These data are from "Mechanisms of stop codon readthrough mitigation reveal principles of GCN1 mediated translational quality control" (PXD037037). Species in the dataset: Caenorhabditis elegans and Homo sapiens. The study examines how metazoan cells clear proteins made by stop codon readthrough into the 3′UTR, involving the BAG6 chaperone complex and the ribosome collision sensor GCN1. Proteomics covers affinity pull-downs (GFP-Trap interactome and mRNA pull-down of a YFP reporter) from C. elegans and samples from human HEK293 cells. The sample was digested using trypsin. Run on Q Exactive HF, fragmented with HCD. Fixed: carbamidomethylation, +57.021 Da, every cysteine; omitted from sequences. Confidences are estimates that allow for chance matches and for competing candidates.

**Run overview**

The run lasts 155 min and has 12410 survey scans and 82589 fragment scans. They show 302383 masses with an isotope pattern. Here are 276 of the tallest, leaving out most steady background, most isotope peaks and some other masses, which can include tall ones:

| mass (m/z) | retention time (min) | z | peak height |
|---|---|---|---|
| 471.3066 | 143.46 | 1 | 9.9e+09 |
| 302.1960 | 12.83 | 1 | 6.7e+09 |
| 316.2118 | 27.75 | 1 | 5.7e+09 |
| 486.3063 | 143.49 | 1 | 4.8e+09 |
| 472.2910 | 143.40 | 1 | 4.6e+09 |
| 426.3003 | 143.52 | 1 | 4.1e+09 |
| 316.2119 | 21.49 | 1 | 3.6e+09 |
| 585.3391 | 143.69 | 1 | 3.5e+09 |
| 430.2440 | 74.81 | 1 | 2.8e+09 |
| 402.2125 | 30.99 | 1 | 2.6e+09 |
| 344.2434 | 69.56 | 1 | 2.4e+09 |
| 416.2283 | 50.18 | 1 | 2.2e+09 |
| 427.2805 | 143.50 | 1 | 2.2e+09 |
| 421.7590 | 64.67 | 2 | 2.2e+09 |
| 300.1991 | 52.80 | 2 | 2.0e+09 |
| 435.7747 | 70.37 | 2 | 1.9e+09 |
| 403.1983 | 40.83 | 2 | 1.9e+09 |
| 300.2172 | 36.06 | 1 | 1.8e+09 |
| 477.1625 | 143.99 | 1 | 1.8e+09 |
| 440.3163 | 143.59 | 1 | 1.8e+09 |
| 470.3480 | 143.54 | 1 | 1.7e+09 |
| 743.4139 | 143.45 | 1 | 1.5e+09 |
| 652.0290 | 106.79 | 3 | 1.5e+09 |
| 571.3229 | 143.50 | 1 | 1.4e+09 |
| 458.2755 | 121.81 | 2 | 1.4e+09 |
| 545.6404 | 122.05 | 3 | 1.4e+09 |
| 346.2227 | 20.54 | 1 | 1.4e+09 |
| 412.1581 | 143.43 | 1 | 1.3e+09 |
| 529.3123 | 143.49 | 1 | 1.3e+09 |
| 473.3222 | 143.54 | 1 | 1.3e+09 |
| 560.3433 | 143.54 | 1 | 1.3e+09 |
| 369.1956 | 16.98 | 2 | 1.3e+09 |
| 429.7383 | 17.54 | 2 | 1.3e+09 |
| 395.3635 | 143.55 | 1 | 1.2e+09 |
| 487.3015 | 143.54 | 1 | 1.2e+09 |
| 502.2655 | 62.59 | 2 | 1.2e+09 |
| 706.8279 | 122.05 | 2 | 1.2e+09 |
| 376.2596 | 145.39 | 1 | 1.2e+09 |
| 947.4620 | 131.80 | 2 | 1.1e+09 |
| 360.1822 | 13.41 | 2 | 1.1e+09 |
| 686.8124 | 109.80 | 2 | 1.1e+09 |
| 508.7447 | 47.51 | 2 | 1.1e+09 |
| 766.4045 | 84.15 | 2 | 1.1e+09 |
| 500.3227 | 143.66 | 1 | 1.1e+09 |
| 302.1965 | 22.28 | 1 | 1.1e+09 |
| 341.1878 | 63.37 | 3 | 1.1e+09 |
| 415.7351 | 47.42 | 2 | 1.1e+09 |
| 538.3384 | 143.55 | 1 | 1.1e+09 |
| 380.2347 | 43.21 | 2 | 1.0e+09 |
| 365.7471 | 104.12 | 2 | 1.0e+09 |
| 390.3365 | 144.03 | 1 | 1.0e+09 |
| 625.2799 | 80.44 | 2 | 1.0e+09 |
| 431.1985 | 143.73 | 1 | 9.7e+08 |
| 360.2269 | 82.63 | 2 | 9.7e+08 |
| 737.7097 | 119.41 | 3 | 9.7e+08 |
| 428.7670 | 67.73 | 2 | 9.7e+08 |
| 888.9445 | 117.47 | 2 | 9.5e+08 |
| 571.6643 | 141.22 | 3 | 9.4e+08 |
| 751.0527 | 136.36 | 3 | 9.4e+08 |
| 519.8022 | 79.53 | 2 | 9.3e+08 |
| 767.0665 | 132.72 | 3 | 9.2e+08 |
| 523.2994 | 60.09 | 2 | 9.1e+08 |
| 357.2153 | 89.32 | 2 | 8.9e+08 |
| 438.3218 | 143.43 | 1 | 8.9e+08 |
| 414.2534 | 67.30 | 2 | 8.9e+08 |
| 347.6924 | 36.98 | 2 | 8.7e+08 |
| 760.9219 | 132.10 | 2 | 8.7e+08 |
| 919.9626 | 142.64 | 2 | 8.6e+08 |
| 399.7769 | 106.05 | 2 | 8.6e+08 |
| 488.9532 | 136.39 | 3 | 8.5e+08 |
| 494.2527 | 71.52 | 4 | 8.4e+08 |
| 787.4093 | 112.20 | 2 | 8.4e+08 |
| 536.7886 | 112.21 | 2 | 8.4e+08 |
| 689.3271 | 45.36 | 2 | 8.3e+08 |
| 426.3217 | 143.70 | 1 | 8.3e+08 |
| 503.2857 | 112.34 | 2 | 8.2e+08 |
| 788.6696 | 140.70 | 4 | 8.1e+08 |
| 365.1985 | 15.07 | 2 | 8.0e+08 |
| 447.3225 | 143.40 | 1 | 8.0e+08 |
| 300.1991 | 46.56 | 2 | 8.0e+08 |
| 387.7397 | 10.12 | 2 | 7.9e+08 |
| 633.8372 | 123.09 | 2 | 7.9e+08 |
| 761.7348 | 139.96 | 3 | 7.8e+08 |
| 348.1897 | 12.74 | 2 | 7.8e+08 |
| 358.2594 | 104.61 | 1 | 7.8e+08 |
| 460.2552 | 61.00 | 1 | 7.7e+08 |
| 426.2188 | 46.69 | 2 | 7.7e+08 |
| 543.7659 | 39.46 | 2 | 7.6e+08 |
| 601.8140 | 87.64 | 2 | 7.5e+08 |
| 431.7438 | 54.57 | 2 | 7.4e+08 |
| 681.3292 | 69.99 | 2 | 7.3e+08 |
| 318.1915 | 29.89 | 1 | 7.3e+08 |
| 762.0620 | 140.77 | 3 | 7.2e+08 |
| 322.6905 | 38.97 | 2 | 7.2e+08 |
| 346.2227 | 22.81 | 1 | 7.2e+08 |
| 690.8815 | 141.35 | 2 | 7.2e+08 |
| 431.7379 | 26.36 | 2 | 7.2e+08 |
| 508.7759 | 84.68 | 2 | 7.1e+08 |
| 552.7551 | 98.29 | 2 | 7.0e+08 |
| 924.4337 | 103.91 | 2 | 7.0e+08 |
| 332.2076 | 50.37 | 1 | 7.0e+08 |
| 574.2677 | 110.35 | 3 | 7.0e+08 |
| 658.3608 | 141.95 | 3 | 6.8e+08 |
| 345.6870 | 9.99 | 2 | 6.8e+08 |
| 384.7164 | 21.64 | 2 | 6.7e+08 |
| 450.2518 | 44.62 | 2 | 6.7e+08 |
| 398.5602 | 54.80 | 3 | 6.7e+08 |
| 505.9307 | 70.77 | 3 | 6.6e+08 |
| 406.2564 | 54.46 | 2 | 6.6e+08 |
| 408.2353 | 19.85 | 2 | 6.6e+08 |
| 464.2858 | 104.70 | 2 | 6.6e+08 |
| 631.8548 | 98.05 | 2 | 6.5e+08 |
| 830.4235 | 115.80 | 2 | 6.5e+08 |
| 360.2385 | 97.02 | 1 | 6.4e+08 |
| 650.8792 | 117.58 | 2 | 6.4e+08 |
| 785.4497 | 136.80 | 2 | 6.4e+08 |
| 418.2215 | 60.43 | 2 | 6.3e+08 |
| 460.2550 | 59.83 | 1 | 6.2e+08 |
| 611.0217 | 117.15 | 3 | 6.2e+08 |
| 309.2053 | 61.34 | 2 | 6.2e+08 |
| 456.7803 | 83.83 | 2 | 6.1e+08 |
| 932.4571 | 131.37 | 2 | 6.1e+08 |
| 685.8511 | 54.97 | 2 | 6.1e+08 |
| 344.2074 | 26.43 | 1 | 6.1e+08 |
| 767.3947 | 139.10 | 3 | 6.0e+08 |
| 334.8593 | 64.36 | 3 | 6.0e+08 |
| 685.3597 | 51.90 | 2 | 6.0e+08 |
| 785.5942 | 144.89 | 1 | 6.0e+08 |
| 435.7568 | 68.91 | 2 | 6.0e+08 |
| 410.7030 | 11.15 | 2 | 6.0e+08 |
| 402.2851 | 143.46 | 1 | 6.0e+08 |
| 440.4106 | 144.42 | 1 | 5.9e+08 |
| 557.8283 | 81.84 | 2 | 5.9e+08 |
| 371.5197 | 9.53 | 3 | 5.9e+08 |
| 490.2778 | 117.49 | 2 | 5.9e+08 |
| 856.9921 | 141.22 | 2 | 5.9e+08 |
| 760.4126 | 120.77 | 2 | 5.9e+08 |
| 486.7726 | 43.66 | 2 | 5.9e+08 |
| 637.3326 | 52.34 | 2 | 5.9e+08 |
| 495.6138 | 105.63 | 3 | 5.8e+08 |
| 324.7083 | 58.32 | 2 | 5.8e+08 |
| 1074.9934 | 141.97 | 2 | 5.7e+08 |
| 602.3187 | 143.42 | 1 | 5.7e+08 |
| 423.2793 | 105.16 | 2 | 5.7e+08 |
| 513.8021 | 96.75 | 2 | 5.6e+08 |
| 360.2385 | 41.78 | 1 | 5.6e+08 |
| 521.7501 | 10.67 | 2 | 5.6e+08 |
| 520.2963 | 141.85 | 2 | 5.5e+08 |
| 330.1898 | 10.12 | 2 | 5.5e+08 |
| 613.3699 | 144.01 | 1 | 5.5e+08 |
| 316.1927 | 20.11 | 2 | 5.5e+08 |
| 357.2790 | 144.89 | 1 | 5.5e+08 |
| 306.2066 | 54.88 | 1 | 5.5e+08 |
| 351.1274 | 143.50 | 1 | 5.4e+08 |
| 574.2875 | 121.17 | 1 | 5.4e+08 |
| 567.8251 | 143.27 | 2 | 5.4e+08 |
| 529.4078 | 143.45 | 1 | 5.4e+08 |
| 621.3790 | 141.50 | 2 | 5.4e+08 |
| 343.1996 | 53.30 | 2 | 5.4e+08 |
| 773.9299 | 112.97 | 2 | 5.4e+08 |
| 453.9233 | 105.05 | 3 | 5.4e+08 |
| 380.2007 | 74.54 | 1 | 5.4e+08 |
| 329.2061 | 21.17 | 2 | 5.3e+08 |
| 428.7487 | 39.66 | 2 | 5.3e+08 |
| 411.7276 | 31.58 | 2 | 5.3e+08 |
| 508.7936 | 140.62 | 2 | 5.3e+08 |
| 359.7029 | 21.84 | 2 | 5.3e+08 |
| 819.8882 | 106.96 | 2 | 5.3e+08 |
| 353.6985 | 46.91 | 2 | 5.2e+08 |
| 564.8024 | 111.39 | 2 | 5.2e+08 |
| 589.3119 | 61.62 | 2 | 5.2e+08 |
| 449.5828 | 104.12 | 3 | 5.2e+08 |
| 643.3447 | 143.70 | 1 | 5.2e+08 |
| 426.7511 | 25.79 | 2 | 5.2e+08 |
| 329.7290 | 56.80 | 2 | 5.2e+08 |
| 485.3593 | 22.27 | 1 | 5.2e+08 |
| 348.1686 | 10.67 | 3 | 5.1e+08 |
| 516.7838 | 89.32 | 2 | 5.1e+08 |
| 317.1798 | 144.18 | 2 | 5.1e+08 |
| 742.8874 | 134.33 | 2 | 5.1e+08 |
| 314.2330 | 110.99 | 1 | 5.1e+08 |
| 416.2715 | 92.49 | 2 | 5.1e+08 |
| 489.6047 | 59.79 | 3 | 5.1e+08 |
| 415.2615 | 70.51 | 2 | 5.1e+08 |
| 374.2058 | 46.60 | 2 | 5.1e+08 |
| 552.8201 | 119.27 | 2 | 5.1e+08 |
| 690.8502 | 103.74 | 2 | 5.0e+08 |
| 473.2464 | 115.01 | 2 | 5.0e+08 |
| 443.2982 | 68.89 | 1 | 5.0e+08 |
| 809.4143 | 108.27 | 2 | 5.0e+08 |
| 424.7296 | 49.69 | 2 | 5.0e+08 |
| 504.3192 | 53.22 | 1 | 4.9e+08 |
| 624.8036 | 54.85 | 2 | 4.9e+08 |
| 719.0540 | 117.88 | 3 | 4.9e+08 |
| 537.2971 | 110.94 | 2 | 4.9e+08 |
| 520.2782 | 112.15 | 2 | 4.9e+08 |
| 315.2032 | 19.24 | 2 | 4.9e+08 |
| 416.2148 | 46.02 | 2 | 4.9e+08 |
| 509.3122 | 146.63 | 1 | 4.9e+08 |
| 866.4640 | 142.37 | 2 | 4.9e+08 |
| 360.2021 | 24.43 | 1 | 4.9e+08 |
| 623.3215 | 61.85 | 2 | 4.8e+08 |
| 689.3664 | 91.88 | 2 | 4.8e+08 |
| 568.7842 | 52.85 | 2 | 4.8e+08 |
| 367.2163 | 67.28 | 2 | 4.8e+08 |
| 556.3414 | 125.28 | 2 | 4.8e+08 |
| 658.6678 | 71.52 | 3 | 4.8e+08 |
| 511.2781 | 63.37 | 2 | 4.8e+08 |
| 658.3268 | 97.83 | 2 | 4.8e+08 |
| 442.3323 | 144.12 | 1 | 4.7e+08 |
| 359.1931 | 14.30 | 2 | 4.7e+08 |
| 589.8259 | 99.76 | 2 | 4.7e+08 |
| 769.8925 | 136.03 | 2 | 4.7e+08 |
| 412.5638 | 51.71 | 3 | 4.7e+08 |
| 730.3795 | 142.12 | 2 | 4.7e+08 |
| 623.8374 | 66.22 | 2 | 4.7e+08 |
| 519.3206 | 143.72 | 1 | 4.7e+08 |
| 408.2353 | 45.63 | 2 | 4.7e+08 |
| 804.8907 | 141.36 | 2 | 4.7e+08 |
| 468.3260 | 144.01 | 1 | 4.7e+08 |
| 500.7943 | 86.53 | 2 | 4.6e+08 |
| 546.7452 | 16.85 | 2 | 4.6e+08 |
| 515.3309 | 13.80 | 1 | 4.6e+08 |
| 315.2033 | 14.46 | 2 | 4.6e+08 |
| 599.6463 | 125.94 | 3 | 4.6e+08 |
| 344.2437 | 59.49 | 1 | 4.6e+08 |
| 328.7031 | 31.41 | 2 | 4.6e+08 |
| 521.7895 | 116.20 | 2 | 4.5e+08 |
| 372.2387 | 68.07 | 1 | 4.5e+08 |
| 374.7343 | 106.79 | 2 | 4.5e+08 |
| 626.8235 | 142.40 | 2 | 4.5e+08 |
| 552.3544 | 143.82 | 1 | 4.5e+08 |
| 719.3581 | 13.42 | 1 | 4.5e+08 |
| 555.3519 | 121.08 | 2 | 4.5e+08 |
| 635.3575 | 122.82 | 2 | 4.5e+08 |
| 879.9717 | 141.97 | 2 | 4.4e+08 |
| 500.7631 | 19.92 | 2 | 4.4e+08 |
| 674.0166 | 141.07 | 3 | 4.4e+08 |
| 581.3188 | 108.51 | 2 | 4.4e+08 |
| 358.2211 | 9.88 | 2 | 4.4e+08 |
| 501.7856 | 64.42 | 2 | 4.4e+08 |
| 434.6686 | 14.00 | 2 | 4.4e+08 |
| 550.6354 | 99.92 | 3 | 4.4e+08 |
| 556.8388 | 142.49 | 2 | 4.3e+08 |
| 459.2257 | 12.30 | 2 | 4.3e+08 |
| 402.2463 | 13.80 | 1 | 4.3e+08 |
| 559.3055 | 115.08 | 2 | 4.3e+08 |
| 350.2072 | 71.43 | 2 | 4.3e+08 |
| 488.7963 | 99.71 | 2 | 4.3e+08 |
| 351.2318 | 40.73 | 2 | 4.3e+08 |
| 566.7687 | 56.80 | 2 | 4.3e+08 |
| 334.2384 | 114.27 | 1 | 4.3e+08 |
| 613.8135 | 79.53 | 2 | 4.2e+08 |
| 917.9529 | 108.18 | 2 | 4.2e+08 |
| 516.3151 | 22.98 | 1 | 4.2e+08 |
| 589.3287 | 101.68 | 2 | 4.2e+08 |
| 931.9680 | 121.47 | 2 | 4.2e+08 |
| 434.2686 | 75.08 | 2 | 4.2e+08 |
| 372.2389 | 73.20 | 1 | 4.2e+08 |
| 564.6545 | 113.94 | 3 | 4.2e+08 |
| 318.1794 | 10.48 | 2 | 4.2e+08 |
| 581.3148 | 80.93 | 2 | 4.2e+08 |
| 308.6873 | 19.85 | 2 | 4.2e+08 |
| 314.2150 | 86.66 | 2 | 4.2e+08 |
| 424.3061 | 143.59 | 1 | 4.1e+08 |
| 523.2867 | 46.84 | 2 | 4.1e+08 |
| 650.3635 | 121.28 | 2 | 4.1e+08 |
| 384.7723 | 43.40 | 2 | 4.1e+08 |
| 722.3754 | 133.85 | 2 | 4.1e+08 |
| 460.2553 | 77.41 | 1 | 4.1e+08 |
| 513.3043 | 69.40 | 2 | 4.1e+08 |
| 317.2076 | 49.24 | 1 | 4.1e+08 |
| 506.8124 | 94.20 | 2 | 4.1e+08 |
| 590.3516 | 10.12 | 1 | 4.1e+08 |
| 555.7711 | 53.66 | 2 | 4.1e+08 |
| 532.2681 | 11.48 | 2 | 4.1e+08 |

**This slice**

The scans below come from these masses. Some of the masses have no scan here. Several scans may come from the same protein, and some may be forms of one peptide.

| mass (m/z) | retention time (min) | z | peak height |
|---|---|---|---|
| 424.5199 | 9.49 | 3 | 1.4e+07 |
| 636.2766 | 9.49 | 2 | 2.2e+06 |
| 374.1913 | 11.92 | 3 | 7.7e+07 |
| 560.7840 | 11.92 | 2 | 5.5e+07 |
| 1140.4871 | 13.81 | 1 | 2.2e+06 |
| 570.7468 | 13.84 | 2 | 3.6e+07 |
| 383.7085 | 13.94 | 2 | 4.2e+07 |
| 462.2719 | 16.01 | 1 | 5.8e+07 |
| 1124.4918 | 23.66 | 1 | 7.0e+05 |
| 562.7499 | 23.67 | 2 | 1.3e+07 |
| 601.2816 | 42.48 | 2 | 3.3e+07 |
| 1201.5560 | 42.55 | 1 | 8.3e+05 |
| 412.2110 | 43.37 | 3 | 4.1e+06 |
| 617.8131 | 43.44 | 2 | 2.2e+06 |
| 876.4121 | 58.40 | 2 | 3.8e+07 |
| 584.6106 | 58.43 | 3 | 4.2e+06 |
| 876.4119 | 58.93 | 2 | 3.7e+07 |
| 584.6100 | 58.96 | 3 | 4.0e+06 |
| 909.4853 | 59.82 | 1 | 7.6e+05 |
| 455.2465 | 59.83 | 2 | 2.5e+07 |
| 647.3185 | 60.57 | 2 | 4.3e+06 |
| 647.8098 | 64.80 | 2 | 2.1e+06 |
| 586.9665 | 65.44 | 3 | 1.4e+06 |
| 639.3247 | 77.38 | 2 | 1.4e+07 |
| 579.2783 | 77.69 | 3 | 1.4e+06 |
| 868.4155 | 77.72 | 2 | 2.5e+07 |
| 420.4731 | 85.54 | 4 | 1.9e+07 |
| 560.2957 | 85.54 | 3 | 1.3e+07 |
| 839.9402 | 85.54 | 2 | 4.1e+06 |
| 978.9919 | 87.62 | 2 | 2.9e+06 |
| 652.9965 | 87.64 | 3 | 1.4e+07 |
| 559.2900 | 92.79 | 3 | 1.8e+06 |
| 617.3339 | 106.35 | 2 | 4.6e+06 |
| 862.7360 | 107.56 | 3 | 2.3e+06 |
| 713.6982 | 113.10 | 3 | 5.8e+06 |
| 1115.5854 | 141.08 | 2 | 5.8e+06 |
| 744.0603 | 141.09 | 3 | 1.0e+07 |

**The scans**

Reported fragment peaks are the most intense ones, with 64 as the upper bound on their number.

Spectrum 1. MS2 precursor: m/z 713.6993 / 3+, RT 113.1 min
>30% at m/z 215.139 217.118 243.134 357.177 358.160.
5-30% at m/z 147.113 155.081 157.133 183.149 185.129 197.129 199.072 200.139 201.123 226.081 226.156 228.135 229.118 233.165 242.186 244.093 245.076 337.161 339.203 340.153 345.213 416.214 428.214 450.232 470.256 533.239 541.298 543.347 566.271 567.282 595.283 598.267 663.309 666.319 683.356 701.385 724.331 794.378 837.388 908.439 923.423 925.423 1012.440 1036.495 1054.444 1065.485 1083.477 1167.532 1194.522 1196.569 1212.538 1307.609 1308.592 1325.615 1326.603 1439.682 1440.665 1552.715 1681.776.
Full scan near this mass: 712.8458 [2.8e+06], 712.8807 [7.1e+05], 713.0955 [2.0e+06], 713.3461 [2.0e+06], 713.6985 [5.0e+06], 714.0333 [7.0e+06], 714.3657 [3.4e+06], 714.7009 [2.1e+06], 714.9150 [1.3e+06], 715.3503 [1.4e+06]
Leading candidate: IEDLTQHAQMSAIENLKPT
Assignment confidence: near certain, 99%
From: Nascent polypeptide-associated complex subunit alpha (icd-2, Q86S66)
Peaks accounted for: 217.12 y2; 345.21 y3; 701.39 y6; 243.13 b2; 358.16 b3; 908.44 b8; 1036.50 b9; 1167.53 b10; 1325.62 b12; 663.31 b12^2; 1681.78 b15; 340.15 b3-18; 1307.61 b12-18; 1308.59 b12-17; 215.14 a2; 157.13 int. AI-28; 185.13 int. AI; 200.14 int. NL-28; 201.12 int. DL-28; 226.08 int. EN-18; 226.16 int. KP; 228.14 int. NL; 229.12 int. DL; 242.19 int. LK; 244.09 int. EN; 245.08 int. ED; 337.16 int. QHA; 357.18 int. IEN; 428.21 int. AIEN

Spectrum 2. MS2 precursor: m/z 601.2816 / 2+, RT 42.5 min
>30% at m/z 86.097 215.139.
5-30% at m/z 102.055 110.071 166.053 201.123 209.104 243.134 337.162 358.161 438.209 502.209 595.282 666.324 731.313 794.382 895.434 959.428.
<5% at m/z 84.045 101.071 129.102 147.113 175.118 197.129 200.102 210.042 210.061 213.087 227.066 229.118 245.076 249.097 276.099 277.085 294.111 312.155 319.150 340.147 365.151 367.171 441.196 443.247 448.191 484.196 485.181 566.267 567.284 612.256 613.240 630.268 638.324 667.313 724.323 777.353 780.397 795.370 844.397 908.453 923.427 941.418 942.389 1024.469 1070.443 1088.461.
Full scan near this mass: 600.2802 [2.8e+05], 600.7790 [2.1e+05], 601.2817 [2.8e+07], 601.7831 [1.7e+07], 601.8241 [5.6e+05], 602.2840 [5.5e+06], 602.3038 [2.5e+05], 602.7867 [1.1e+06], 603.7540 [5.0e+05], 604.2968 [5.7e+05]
Relative to scan 1, the neutral mass is about 937.53 Da lighter. Recurring here: that scan's b2, b3 and b8.
Leading candidate: IEDLTQHAQM[+15.9949]
Assignment confidence: near certain, 99%
From: Nascent polypeptide-associated complex subunit alpha (icd-2, Q86S66)
Peaks accounted for: 166.05 y1; 294.11 y2; 365.15 y3; 502.21 y4; 630.27 y5; 731.31 y6; 844.40 y7; 959.43 y8; 1088.46 y9; 243.13 b2; 358.16 b3; 908.45 b8; 276.10 y2-18; 277.09 y2-17; 438.21 y4-64; 484.20 y4-18; 485.18 y4-17; 566.27 y5-64; 613.24 y5-17; 667.31 y6-64; 780.40 y7-64; 895.43 y8-64; 941.42 y8-18; 942.39 y8-17; 1024.47 y9-64; 340.15 b3-18; 215.14 a2; 200.10 int. AQ; 201.12 int. DL-28; 209.10 int. HA; 227.07 int. ED-18; 229.12 int. DL; 245.08 int. ED; 337.16 int. QHA; 367.17 int. TQH; 84.05 imm(E-18); 86.10 imm(L/I); 101.07 imm(Q); 102.06 imm(E); 110.07 imm(H)

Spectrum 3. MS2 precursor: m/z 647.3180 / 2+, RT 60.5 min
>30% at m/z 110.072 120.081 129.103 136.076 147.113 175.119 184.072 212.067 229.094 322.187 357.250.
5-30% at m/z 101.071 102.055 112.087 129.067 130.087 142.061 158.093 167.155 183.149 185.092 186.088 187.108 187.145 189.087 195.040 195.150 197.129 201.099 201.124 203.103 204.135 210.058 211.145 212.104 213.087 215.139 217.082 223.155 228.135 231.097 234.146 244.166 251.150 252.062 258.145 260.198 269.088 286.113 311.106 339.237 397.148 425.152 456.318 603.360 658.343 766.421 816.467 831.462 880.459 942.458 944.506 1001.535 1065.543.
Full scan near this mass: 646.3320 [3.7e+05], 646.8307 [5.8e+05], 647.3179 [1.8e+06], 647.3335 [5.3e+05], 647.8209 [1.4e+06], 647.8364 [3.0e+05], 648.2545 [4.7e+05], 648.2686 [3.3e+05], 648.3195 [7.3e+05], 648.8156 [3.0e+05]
Leading candidate: NNGQNYM[+15.9949]VPIK
Assignment confidence: near certain, 99%
From: Cystatin cpi-1 (cpi-1, G5EDZ9)
Peaks accounted for: 147.11 y1; 260.20 y2; 357.25 y3; 456.32 y4; 603.36 y5; 766.42 y6; 880.46 y7; 1065.54 y9; 229.09 b2; 286.11 b3; 129.10 y1-18; 130.09 y1-17; 339.24 y3-18; 816.47 y7-64; 212.07 b2-17; 269.09 b3-17; 397.15 b4-17; 201.10 a2; 425.15 int. NYM[+15.9949]; 101.07 imm(Q); 136.08 imm(Y)

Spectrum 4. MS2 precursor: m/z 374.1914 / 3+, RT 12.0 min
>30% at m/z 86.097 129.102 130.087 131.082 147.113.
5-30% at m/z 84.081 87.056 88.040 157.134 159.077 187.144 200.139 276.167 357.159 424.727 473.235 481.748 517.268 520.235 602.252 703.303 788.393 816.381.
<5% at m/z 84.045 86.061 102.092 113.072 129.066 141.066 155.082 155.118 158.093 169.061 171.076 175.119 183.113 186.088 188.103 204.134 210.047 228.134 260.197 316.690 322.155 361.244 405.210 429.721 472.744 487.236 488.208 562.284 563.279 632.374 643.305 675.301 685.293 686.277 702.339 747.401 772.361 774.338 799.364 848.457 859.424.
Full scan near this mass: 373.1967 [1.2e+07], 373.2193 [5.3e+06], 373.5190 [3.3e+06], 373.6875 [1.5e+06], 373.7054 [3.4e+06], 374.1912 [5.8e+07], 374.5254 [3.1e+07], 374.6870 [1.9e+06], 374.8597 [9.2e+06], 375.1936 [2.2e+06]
Leading candidate: SANTDRDTLK
Assignment confidence: near certain, 99%
From: Endoplasmic reticulum transmembrane protein (4D656, G5EBI0)
Peaks accounted for: 147.11 y1; 260.20 y2; 361.24 y3; 632.37 y5; 316.69 y5^2; 747.40 y6; 424.73 y7^2; 481.75 y8^2; 517.27 y9^2; 159.08 b2; 129.10 y1-18; 130.09 y1-17; 472.74 y8-18^2; 473.24 y8-17^2; 141.07 b2-18; 131.08 a2; 158.09 int. AN-28; 186.09 int. AN; 488.21 int. TDRD; 84.08 imm(K-17); 86.10 imm(L/I); 87.06 imm(N); 88.04 imm(D)

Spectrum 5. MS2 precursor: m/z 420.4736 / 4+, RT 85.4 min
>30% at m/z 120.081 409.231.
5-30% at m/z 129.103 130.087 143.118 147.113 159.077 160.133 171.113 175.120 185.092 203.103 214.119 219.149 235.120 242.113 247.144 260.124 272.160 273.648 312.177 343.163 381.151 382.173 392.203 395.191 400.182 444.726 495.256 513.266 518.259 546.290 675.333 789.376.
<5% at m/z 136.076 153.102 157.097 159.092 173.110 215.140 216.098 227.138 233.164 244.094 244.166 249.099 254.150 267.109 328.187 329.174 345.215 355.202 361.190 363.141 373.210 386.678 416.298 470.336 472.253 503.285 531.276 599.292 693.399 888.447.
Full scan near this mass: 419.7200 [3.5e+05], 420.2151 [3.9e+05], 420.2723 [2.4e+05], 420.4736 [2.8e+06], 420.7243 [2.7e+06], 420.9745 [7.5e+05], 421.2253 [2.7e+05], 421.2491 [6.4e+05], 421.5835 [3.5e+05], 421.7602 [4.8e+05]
Leading candidate: TTGITGLFVNEHPHR
Assignment confidence: near certain, 99%
From: Probable NADH dehydrogenase [ubiquinone] 1 alpha subcomplex subunit 5 (ndua-5, Q18359)
Peaks accounted for: 175.12 y1; 312.18 y2; 409.23 y3; 546.29 y4; 273.65 y4^2; 675.33 y5; 789.38 y6; 395.19 y6^2; 888.45 y7; 444.73 y7^2; 518.26 y8^2; 203.10 b2; 260.12 b3; 373.21 b4; 531.28 b6; 392.20 y3-17; 386.68 y6-17^2; 185.09 b2-18; 242.11 b3-18; 355.20 b4-18; 513.27 b6-18; 345.22 a4; 503.29 a6; 143.12 int. GI-28; 159.08 int. TG; 171.11 int. GI; 214.12 int. VN; 215.14 int. IT; 216.10 int. NE-28; 219.15 int. FV-28; 235.12 int. HP; 244.09 int. NE; 247.14 int. FV; 249.10 int. EH-18; 254.15 int. TGI-18; 267.11 int. EH; 272.16 int. TGI; 343.16 int. VNE; 361.19 int. FVN; 363.14 int. NEH-18; 381.15 int. NEH; 120.08 imm(F)

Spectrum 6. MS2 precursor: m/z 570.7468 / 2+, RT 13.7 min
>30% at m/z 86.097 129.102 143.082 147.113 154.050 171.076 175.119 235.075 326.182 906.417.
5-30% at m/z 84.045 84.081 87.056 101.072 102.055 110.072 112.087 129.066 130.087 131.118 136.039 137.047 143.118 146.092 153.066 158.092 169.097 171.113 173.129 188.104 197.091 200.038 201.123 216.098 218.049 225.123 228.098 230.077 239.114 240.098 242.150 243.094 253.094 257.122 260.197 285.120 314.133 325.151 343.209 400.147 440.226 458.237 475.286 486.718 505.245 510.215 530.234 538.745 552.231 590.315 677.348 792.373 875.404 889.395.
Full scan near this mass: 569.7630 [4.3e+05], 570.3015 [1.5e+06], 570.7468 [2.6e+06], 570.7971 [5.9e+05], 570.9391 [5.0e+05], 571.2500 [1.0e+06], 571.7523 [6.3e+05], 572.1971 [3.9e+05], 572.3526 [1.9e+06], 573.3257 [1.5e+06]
Leading candidate: SM[+15.9949]NDSDSQLK
Assignment confidence: near certain, 99%
From: V-type proton ATPase 116 kDa subunit a 2 (vha-5, G5EEK9)
Peaks accounted for: 147.11 y1; 260.20 y2; 475.29 y4; 590.32 y5; 677.35 y6; 792.37 y7; 906.42 y8; 235.08 b2; 129.10 y1-18; 130.09 y1-17; 889.40 y8-17; 171.08 b2-64; 285.12 b3-64; 400.15 b4-64; 538.75 p-64^2; 84.05 imm(Q-17); 84.08 imm(K-17); 86.10 imm(L/I); 87.06 imm(N); 101.07 imm(Q)

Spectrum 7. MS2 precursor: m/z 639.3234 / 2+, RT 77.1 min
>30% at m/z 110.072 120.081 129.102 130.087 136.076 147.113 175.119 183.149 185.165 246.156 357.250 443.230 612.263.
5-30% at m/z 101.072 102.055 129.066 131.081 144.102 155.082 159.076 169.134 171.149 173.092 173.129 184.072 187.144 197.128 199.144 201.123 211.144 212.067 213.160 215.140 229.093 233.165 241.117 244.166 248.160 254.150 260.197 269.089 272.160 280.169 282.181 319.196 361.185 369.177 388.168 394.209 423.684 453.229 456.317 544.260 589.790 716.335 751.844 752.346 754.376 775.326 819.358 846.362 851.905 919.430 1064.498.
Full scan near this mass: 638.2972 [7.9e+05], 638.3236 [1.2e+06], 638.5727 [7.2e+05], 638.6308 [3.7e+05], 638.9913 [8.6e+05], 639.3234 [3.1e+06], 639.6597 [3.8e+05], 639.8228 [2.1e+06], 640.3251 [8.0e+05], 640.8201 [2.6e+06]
Relative to scan 3, this peptide measures about 15.99 Da lighter. The peaks in common include scan 3's b2, y1, y2, y3 and y4.
Leading candidate: NNGQNYMVPIK
Assignment confidence: near certain, 99%
From: Cystatin cpi-1 (cpi-1, G5EDZ9)
Peaks accounted for: 147.11 y1; 260.20 y2; 357.25 y3; 456.32 y4; 229.09 b2; 129.10 y1-18; 130.09 y1-17; 212.07 b2-17; 269.09 b3-17; 101.07 imm(Q); 136.08 imm(Y)

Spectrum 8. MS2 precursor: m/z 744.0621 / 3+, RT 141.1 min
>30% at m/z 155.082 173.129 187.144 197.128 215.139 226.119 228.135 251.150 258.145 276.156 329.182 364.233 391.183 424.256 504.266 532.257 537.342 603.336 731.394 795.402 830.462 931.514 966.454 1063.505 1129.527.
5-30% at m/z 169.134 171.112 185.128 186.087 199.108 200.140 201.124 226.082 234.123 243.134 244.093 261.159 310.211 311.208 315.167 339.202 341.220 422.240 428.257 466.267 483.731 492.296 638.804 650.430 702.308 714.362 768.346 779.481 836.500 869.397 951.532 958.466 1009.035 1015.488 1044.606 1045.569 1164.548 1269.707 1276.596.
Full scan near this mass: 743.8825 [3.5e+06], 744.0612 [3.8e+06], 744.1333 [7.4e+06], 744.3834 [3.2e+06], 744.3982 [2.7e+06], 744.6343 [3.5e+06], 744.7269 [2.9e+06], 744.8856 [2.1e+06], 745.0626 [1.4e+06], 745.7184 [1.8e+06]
Leading candidate: PVLNILETSVTPPTYNETNK
Assignment confidence: near certain, 99%
From: V-type proton ATPase 116 kDa subunit a 2 (vha-5, G5EEK9)
Peaks accounted for: 261.16 y2; 768.35 y6; 869.40 y7; 966.45 y8; 483.73 y8^2; 1063.51 y9; 532.26 y9^2; 1164.55 y10; 197.13 b2; 310.21 b3; 424.26 b4; 537.34 b5; 650.43 b6; 779.48 b7; 169.13 a2; 341.22 int. LNI; 702.31 int. PPTYNE

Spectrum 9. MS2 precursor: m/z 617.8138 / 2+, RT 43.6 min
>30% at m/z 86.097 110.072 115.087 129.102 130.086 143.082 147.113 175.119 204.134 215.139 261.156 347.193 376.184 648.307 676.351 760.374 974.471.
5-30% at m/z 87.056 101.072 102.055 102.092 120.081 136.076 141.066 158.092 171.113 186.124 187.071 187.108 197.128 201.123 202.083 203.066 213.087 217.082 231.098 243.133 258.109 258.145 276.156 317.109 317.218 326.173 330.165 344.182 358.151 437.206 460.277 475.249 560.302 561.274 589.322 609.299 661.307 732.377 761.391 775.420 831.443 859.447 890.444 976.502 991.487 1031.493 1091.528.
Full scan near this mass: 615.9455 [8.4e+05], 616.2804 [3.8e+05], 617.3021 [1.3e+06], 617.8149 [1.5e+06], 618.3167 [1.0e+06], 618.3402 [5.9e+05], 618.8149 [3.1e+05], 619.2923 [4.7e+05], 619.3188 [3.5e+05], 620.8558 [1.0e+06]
Leading candidate: DRNAGFVVDGGK
Assignment confidence: near certain, 99%
From: V-type proton ATPase 116 kDa subunit a 2 (vha-5, G5EEK9)
Peaks accounted for: 147.11 y1; 204.13 y2; 261.16 y3; 376.18 y4; 475.25 y5; 560.30 y11^2; 661.31 b6; 760.37 b7; 859.45 b8; 974.47 b9; 1031.49 b10; 129.10 y1-18; 130.09 y1-17; 186.12 y2-18; 187.11 y2-17; 761.39 y8-17; 831.44 y9-18; 732.38 a7; 609.30 p-17^2; 87.06 imm(N); 120.08 imm(F)

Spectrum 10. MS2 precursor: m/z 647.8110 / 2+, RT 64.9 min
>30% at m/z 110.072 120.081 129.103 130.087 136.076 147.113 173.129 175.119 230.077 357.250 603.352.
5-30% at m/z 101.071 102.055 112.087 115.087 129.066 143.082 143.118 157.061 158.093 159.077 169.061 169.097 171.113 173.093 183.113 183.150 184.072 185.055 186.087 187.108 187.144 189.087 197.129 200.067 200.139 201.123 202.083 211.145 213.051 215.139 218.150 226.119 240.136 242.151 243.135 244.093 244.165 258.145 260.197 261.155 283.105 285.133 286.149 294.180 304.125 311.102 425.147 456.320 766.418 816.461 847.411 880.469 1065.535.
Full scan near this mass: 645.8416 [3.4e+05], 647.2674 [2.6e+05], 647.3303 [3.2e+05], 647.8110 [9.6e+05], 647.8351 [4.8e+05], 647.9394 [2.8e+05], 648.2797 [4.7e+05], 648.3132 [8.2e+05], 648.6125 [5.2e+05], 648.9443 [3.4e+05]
Relative to scan 3, this peptide measures about 0.99 Da heavier. The peaks in common include that scan's y1, y2, y3, y4, y5, y6, y7 and y9. Moved by the same mass: that scan's b2 to 230.08.
Leading candidate: NN[+0.9840]GQNYM[+15.9949]VPIK
Assignment confidence: likely, 80%
Other candidates: N[+0.9840]NGQNYM[+15.9949]VPIK (long shot, 20%)
Same sequence; the site is what is uncertain.
From: Cystatin cpi-1 (cpi-1, G5EDZ9)
Peaks accounted for, taking the likeliest candidate: 147.11 y1; 260.20 y2; 357.25 y3; 456.32 y4; 603.35 y5; 766.42 y6; 880.47 y7; 1065.54 y9; 230.08 b2; 129.10 y1-18; 130.09 y1-17; 816.46 y7-64; 213.05 b2-17; 202.08 a2; 425.15 int. NYM[+15.9949]; 101.07 imm(Q); 136.08 imm(Y)

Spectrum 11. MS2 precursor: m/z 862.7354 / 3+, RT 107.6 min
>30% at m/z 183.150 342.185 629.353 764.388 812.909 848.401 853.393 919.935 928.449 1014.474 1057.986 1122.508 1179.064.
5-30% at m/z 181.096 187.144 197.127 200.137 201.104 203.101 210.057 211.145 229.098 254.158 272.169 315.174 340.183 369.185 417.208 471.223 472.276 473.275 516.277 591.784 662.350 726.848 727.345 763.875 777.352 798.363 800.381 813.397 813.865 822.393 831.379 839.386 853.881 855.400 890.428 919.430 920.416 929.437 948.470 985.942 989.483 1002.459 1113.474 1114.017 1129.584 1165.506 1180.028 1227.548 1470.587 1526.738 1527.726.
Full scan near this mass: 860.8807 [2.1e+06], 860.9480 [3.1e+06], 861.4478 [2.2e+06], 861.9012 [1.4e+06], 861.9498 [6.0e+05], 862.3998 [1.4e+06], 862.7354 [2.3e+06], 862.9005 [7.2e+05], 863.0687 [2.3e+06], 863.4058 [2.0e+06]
Leading candidate: MPIESGDQQFGNVYFQDNSRPR as its M+1 isotope
Assignment confidence: near certain, 99%
From: CX domain-containing protein (CELE_H06I04.6, C7GIK1)
Peaks accounted for: 272.17 y2; 629.35 y5; 315.17 y5^2; 591.78 y9^2; 726.85 y12^2; 800.38 y13^2; 928.45 y15^2; 985.94 y16^2; 1014.47 y17^2; 1057.99 y18^2; 1122.51 y19^2; 1179.06 y20^2; 229.10 b2; 342.19 b3; 471.22 b4; 254.16 y2-18; 727.35 y6-17; 855.40 y7-17; 1002.46 y8-17; 919.43 y15-18^2; 919.94 y15-17^2; 201.10 a2; 183.15 int. PI-28; 211.15 int. PI; 340.18 int. PIE

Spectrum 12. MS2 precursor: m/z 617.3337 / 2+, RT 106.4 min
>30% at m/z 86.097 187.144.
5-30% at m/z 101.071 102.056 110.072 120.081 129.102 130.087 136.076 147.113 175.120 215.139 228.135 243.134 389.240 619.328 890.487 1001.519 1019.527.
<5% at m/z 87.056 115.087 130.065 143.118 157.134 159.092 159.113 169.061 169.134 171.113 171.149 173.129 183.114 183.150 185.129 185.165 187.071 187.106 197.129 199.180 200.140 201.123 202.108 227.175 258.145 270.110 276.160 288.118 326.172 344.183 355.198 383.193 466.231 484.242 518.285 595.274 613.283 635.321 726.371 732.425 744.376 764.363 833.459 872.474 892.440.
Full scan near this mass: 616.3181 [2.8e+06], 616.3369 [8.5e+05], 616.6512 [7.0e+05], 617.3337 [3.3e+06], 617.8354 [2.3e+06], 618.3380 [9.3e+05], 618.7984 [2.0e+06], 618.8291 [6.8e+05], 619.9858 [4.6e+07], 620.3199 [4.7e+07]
Leading candidate: TLEGTLTELEK
Assignment confidence: near certain, 99%
From: V-type proton ATPase 116 kDa subunit a 2 (vha-5, G5EEK9)
Peaks accounted for: 147.11 y1; 276.16 y2; 389.24 y3; 518.29 y4; 619.33 y5; 732.43 y6; 833.46 y7; 890.49 y8; 1019.53 y9; 215.14 b2; 344.18 b3; 129.10 y1-18; 130.09 y1-17; 258.15 y2-18; 872.47 y8-18; 1001.52 y9-18; 197.13 b2-18; 326.17 b3-18; 383.19 b4-18; 484.24 b5-18; 187.14 a2; 169.06 int. EG-18; 187.07 int. EG; 243.13 int. LE; 270.11 int. EGT-18; 288.12 int. EGT; 86.10 imm(L/I); 102.06 imm(E)

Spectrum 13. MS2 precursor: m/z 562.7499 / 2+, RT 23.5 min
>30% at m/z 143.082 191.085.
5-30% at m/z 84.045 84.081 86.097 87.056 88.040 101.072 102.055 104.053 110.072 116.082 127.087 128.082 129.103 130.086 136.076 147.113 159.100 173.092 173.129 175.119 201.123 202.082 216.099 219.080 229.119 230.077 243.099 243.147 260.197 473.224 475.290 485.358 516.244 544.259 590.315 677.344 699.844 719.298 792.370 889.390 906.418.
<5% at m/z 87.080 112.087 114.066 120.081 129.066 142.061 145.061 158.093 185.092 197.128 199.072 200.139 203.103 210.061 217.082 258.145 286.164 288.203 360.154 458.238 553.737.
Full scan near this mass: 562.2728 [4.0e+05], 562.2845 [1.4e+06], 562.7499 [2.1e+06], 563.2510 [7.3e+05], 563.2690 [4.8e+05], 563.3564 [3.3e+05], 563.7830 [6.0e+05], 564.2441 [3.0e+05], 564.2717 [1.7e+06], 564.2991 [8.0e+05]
Relative to scan 6, this peptide measures about 15.99 Da lighter. Recurring here: scan 6's y1, y2, y4, y5, y6, y7 and y8. Shifted by that mass: that scan's b2 to 219.08.
Leading candidate: SMNDSDSQLK
Assignment confidence: near certain, 99%
From: V-type proton ATPase 116 kDa subunit a 2 (vha-5, G5EEK9)
Peaks accounted for: 147.11 y1; 260.20 y2; 475.29 y4; 590.32 y5; 677.34 y6; 792.37 y7; 906.42 y8; 219.08 b2; 129.10 y1-18; 130.09 y1-17; 889.39 y8-17; 191.09 a2; 553.74 p-18^2; 84.05 imm(Q-17); 84.08 imm(K-17); 86.10 imm(L/I); 87.06 imm(N); 88.04 imm(D); 101.07 imm(Q); 104.05 imm(M)

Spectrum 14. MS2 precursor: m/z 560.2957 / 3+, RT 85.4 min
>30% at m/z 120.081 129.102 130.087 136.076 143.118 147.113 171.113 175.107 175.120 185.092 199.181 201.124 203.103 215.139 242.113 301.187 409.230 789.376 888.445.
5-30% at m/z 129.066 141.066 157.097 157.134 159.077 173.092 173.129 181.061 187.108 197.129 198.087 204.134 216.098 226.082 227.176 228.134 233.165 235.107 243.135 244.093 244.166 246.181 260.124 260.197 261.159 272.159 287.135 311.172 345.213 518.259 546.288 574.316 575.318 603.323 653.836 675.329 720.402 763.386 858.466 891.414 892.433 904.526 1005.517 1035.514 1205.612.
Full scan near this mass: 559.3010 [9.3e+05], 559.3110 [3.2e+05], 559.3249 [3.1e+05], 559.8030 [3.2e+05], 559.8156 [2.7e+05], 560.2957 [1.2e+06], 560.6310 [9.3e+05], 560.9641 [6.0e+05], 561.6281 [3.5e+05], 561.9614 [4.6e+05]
The same neutral mass as scan 5, at another charge and at about the same time. Recurring here: scan 5's b3, y1, y3, y4, y5, y6, y7 and y8^2.
Leading candidate: TTGITGLFVNEHPHR
Assignment confidence: near certain, 99%
From: Probable NADH dehydrogenase [ubiquinone] 1 alpha subcomplex subunit 5 (ndua-5, Q18359)
Peaks accounted for: 175.12 y1; 409.23 y3; 546.29 y4; 675.33 y5; 789.38 y6; 888.45 y7; 1035.51 y8; 518.26 y8^2; 1205.61 y10; 653.84 y11^2; 203.10 b2; 260.12 b3; 185.09 b2-18; 242.11 b3-18; 175.11 a2; 272.16 int. TGI; 120.08 imm(F)

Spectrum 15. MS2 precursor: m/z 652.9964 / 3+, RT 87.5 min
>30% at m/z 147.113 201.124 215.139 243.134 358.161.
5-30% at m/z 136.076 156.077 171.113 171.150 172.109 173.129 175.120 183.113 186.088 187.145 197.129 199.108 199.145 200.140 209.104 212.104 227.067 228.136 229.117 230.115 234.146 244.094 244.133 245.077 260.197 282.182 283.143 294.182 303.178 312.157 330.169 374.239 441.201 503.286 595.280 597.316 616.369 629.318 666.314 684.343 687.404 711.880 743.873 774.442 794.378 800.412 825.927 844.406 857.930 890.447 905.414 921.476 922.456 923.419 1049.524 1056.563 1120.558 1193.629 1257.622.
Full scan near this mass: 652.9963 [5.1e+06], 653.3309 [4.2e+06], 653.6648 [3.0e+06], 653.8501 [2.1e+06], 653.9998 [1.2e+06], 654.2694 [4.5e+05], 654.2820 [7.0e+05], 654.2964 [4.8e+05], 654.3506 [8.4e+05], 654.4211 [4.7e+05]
Against scan 2, this peptide measures about 755.42 Da heavier. Recurring here: scan 2's b2 and b3. Shifted by that mass: that scan's y1 to 921.48 (y8 here), y2 to 1049.52 (y9 here), y3 to 1120.56 (y10 here), y4 to 1257.62 (y11 here).
Leading candidate: IEDLTQHAQM[+15.9949]SAIENLK
Assignment confidence: near certain, 99%
From: Nascent polypeptide-associated complex subunit alpha (icd-2, Q86S66)
Peaks accounted for: 147.11 y1; 260.20 y2; 374.24 y3; 503.29 y4; 616.37 y5; 687.40 y6; 774.44 y7; 921.48 y8; 1049.52 y9; 1120.56 y10; 1257.62 y11; 629.32 y11^2; 743.87 y13^2; 800.41 y14^2; 857.93 y15^2; 922.46 y16^2; 243.13 b2; 358.16 b3; 1193.63 y11-64; 597.32 y11-64^2; 684.34 y12-18^2; 825.93 y15-64^2; 890.45 b8-18; 215.14 a2; 330.17 a3; 200.14 int. NL-28; 201.12 int. DL-28; 209.10 int. HA; 212.10 int. TQ-18; 227.07 int. ED-18; 228.14 int. NL; 229.12 int. DL; 230.12 int. TQ; 244.09 int. EN; 245.08 int. ED

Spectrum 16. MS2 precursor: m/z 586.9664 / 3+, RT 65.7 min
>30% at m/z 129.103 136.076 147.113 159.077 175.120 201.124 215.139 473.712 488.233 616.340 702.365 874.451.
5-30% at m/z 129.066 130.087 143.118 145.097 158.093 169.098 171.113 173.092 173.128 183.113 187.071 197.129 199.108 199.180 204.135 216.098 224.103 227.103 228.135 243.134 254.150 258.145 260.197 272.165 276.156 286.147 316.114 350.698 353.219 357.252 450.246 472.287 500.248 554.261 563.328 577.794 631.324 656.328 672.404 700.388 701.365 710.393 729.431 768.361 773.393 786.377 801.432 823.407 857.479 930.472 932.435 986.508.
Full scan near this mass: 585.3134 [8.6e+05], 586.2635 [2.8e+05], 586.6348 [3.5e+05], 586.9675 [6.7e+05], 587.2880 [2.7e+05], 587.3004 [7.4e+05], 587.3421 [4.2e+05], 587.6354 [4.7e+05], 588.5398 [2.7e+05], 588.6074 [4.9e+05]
Leading candidate: QGSVQASQVTAANCPLK
Assignment confidence: near certain, 99%
From: Cystatin cpi-1 (cpi-1, G5EDZ9)
Peaks accounted for: 147.11 y1; 260.20 y2; 357.25 y3; 631.32 y5; 702.37 y6; 773.39 y7; 874.45 y8; 500.25 b5; 786.38 b8; 986.51 b10; 129.10 y1-18; 130.09 y1-17; 554.26 b6-17; 768.36 b8-18; 158.09 a2

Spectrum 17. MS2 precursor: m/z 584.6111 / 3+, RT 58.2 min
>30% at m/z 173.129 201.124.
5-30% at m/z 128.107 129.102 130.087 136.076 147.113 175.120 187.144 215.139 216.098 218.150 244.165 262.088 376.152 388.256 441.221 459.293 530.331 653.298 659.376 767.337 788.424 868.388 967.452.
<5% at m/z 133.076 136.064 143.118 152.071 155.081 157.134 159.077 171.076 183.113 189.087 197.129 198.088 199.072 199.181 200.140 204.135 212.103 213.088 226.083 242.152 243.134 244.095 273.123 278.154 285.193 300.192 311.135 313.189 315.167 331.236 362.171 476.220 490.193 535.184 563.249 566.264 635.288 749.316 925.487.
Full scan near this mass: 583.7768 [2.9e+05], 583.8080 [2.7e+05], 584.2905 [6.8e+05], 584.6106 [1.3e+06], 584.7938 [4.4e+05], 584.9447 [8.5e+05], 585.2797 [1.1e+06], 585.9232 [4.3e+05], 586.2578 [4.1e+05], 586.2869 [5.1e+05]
Leading candidate: TLM[+15.9949]NSADTNEEAAGLAK
Assignment confidence: near certain, 99%
From: Endoplasmic reticulum transmembrane protein (4D656, G5EBI0)
Peaks accounted for: 147.11 y1; 218.15 y2; 331.24 y3; 388.26 y4; 459.29 y5; 530.33 y6; 659.38 y7; 788.42 y8; 215.14 b2; 362.17 b3; 476.22 b4; 563.25 b5; 749.32 b7; 129.10 y1-18; 130.09 y1-17; 200.14 y2-18; 201.12 y2-17; 197.13 b2-18; 187.14 a2; 242.15 int. AGL; 313.19 int. AAGL
Another precursor seems to contribute: TVVTNPDYMK/2 at m/z 584.29, with 278.15 y2; 300.19 b3; 653.30 y5; 767.34 y6; 868.39 y7; 967.45 y8

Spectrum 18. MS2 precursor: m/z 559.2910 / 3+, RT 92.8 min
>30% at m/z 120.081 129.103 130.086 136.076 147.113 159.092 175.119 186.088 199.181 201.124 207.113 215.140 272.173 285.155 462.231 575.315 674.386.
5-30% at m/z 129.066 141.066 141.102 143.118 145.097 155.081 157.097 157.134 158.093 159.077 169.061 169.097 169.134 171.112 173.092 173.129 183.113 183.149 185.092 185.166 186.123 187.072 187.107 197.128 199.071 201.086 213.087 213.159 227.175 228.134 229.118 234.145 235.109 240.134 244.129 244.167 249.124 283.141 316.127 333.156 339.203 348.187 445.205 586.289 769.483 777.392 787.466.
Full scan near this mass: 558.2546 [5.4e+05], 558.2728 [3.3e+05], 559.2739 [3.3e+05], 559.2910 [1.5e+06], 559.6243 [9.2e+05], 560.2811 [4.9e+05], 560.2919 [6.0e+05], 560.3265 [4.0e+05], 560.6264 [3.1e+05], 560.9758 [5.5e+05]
Leading candidate: ANVVSDSSEIVLNGGSK
Assignment confidence: near certain, 99%
From: V-type proton ATPase 116 kDa subunit a 2 (vha-5, G5EEK9)
Peaks accounted for: 147.11 y1; 234.15 y2; 348.19 y4; 462.23 y5; 575.32 y6; 674.39 y7; 787.47 y8; 186.09 b2; 285.16 b3; 586.29 b6; 129.10 y1-18; 130.09 y1-17; 445.21 y5-17; 169.06 b2-17; 158.09 a2; 316.13 int. NGGS

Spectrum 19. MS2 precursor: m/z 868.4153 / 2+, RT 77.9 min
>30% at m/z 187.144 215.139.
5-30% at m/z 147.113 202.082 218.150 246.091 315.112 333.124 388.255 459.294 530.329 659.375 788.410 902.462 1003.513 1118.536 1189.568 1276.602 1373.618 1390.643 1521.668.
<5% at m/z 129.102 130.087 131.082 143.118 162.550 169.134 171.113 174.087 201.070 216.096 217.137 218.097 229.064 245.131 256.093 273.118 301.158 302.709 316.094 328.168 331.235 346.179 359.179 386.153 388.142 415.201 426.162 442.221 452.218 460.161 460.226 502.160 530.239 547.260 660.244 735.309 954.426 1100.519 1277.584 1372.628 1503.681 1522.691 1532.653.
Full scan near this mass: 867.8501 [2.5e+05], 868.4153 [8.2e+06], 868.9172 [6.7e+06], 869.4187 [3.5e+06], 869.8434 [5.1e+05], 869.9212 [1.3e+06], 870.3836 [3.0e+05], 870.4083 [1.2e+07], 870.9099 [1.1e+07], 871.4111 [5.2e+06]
Relative to scan 17, this peptide measures about 16.00 Da lighter. Shared peaks include scan 17's y1, y2, y3, y4, y5, y6, y7 and y8. Shifted by that mass: that scan's b3 to 346.18, b4 to 460.23, b5 to 547.26.
Leading candidate: TLMNSADTNEEAAGLAK
Assignment confidence: near certain, 99%
From: Endoplasmic reticulum transmembrane protein (4D656, G5EBI0)
Peaks accounted for: 147.11 y1; 218.15 y2; 331.24 y3; 388.26 y4; 459.29 y5; 530.33 y6; 659.38 y7; 788.41 y8; 902.46 y9; 1003.51 y10; 1118.54 y11; 1189.57 y12; 1276.60 y13; 1390.64 y14; 1521.67 y15; 215.14 b2; 346.18 b3; 460.23 b4; 547.26 b5; 129.10 y1-18; 130.09 y1-17; 1100.52 y11-18; 1372.63 y14-18; 1373.62 y14-17; 1503.68 y15-18; 328.17 b3-18; 187.14 a2; 143.12 int. GL-28; 171.11 int. GL; 174.09 int. NS-28; 202.08 int. NS; 217.14 int. LM-28; 218.10 int. MN-28; 245.13 int. LM; 246.09 int. MN; 273.12 int. NSA; 315.11 int. MNS-18; 333.12 int. MNS

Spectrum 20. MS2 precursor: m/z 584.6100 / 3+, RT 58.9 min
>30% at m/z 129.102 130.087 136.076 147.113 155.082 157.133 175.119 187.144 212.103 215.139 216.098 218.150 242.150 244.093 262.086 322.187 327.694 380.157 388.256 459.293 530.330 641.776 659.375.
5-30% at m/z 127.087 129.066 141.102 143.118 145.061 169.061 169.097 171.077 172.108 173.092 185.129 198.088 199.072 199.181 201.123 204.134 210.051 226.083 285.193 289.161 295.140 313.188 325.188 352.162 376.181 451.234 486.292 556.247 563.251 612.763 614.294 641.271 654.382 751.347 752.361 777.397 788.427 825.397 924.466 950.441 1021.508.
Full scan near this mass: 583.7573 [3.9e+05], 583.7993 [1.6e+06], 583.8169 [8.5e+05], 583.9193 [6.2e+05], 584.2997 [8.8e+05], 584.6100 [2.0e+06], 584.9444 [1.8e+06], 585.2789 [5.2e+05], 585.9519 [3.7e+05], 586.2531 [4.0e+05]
The same precursor as scan 17. Shared peaks include that scan's b2, b5, y1, y2, y4, y5, y6 and y7.
Leading candidate: TLM[+15.9949]NSADTNEEAAGLAK
Assignment confidence: near certain, 99%
From: Endoplasmic reticulum transmembrane protein (4D656, G5EBI0)
Peaks accounted for: 147.11 y1; 218.15 y2; 388.26 y4; 459.29 y5; 530.33 y6; 659.38 y7; 215.14 b2; 563.25 b5; 129.10 y1-18; 130.09 y1-17; 201.12 y2-17; 187.14 a2; 242.15 int. AGL; 313.19 int. AAGL

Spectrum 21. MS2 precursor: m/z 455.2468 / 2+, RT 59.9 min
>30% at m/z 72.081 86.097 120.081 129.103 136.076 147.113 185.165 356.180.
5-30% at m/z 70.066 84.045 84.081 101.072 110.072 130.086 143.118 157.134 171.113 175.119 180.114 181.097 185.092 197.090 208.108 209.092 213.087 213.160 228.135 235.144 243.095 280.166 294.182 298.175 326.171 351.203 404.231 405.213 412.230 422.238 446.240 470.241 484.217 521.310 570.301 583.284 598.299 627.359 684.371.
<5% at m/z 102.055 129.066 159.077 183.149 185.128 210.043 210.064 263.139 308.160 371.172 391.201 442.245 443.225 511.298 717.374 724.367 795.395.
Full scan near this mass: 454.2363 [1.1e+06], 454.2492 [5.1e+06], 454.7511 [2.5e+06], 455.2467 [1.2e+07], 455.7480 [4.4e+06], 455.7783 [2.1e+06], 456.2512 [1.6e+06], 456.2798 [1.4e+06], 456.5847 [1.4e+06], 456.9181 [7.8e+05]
Leading candidate: QPYVQFK
Assignment confidence: very likely, 95%
From: V-type proton ATPase 116 kDa subunit a 2 (vha-5, G5EEK9)
Peaks accounted for: 147.11 y1; 294.18 y2; 422.24 y3; 521.31 y4; 684.37 y5; 129.10 y1-18; 130.09 y1-17; 404.23 y3-18; 405.21 y3-17; 208.11 b2-18; 209.09 b2-17; 371.17 b3-18; 470.24 b4-18; 598.30 b5-18; 101.07 a1; 446.24 p-18^2; 391.20 int. YVQ; 70.07 imm(P); 72.08 imm(V); 84.05 imm(Q-17); 84.08 imm(K-17); 120.08 imm(F); 136.08 imm(Y)

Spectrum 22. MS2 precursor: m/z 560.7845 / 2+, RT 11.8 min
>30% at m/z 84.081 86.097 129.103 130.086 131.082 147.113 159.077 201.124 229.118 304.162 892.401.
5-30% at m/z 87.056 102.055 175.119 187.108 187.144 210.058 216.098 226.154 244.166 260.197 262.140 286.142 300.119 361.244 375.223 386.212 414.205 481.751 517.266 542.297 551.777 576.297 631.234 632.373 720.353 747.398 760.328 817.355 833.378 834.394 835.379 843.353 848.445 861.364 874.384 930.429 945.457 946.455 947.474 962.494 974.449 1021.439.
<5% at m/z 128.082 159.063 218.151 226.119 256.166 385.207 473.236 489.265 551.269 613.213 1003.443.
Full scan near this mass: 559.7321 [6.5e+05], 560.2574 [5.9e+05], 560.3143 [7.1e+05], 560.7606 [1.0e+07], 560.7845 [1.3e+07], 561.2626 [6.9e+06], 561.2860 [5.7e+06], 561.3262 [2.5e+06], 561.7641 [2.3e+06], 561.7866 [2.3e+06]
The same neutral mass as scan 4, in a different charge state and at about the same time. Recurring here: that scan's b2, y1, y2, y3, y5, y6, y8^2 and y9^2.
Leading candidate: SANTDRDTLK
Assignment confidence: near certain, 99%
From: Endoplasmic reticulum transmembrane protein (4D656, G5EBI0)
Peaks accounted for: 147.11 y1; 260.20 y2; 361.24 y3; 632.37 y5; 747.40 y6; 848.45 y7; 962.49 y8; 481.75 y8^2; 517.27 y9^2; 159.08 b2; 760.33 b7; 861.36 b8; 974.45 b9; 129.10 y1-18; 130.09 y1-17; 945.46 y8-17; 473.24 y8-17^2; 843.35 b8-18; 131.08 a2; 833.38 a8; 946.46 a9; 551.78 p-18^2; 216.10 int. NT; 84.08 imm(K-17); 86.10 imm(L/I); 87.06 imm(N)

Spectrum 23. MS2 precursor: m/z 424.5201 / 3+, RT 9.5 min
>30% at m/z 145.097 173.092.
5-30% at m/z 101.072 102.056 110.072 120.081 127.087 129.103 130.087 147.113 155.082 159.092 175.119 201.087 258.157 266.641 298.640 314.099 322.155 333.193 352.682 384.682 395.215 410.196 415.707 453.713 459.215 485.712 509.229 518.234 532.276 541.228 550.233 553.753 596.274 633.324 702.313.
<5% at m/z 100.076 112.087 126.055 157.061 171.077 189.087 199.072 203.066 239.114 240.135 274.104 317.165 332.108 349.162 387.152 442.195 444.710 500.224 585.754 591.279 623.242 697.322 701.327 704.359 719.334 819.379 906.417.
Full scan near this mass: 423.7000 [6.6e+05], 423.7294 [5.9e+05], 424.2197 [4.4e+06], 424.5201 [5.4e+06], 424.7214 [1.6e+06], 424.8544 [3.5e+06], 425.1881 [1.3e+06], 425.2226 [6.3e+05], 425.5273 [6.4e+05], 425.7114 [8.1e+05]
Leading candidate: TAESDATHHM[+15.9949]R
Assignment confidence: near certain, 99%
From: Endoplasmic reticulum transmembrane protein (4D656, G5EBI0)
Peaks accounted for: 175.12 y1; 322.16 y2; 459.22 y3; 596.27 y4; 298.64 y4^2; 697.32 y5; 349.16 y5^2; 384.68 y6^2; 442.20 y7^2; 485.71 y8^2; 550.23 y9^2; 585.75 y10^2; 173.09 b2; 258.16 y2-64; 395.22 y3-64; 532.28 y4-64; 266.64 y4-64^2; 633.32 y5-64; 317.17 y5-64^2; 704.36 y6-64; 352.68 y6-64^2; 410.20 y7-64^2; 906.42 y8-64; 453.71 y8-64^2; 518.23 y9-64^2; 541.23 y9-18^2; 553.75 y10-64^2; 155.08 b2-18; 145.10 a2; 201.09 int. AE; 203.07 int. SD; 239.11 int. TH; 274.10 int. SDA; 314.10 int. ESD-18; 332.11 int. ESD; 102.06 imm(E); 110.07 imm(H); 112.09 imm(R-17)

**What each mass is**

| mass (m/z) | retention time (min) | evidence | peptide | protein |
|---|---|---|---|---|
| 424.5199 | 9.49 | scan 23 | TAESDATHHM[+15.9949]R | 4D656 |
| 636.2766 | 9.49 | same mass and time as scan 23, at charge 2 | TAESDATHHM[+15.9949]R | 4D656 |
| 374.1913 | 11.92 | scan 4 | SANTDRDTLK | 4D656 |
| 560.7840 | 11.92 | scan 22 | SANTDRDTLK | 4D656 |
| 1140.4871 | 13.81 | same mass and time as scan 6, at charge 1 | SM[+15.9949]NDSDSQLK | vha-5 |
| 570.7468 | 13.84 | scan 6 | SM[+15.9949]NDSDSQLK | vha-5 |
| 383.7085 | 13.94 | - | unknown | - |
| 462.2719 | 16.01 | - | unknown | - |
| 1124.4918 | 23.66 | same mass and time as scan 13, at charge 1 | SMNDSDSQLK | vha-5 |
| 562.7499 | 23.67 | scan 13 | SMNDSDSQLK | vha-5 |
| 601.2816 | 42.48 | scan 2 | IEDLTQHAQM[+15.9949] | icd-2 |
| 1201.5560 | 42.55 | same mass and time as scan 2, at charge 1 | IEDLTQHAQM[+15.9949] | icd-2 |
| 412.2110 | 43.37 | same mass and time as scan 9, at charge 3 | DRNAGFVVDGGK | vha-5 |
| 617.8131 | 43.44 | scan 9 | DRNAGFVVDGGK | vha-5 |
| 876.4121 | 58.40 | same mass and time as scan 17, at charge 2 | TLM[+15.9949]NSADTNEEAAGLAK | 4D656 |
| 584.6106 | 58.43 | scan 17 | TLM[+15.9949]NSADTNEEAAGLAK | 4D656 |
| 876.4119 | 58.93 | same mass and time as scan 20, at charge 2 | TLM[+15.9949]NSADTNEEAAGLAK | 4D656 |
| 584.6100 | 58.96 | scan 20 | TLM[+15.9949]NSADTNEEAAGLAK | 4D656 |
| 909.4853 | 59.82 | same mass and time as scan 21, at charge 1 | QPYVQFK | vha-5 |
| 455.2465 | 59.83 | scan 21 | QPYVQFK | vha-5 |
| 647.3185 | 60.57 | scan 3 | NNGQNYM[+15.9949]VPIK | cpi-1 |
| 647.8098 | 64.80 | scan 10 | NN[+0.9840]GQNYM[+15.9949]VPIK (site uncertain) | cpi-1 |
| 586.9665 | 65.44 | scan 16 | QGSVQASQVTAANCPLK | cpi-1 |
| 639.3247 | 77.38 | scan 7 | NNGQNYMVPIK | cpi-1 |
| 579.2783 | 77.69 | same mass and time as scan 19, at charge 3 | TLMNSADTNEEAAGLAK | 4D656 |
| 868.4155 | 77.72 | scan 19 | TLMNSADTNEEAAGLAK | 4D656 |
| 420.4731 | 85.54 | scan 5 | TTGITGLFVNEHPHR | ndua-5 |
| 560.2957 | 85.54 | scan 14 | TTGITGLFVNEHPHR | ndua-5 |
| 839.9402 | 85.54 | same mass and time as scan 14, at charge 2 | TTGITGLFVNEHPHR | ndua-5 |
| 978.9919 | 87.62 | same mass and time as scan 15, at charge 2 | IEDLTQHAQM[+15.9949]SAIENLK | icd-2 |
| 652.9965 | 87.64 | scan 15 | IEDLTQHAQM[+15.9949]SAIENLK | icd-2 |
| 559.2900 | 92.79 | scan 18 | ANVVSDSSEIVLNGGSK | vha-5 |
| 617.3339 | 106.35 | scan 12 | TLEGTLTELEK | vha-5 |
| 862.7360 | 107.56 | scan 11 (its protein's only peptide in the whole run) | MPIESGDQQFGNVYFQDNSRPR as its M+1 isotope | CX domain-containing protein (C7GIK1) (rests on one peptide) |
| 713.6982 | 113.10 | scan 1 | IEDLTQHAQMSAIENLKPT | icd-2 |
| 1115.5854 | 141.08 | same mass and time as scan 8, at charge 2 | PVLNILETSVTPPTYNETNK | vha-5 |
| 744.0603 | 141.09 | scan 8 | PVLNILETSVTPPTYNETNK | vha-5 |

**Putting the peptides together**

- Scans 1, 2 and 15: 3 peptides of Nascent polypeptide-associated complex subunit alpha (icd-2, Q86S66). These scans cover residues 114-132 of its 195 residues.
- Scans 3, 7, 10 and 16: 2 peptides of Cystatin cpi-1 (cpi-1, G5EDZ9). These scans cover residues 48-58 and 86-102 of its 139 residues.
- Scans 4, 17, 19, 20, 22 and 23: 3 peptides of Endoplasmic reticulum transmembrane protein (4D656, G5EBI0). These scans cover residues 83-93, 147-163 and 174-183 of its 213 residues.
- Scans 6, 8, 9, 12, 13, 18 and 21: 6 peptides of V-type proton ATPase 116 kDa subunit a 2 (vha-5, G5EEK9). These scans cover residues 32-38, 98-108, 112-121, 353-372, 637-648 and 713-729 of its 873 residues.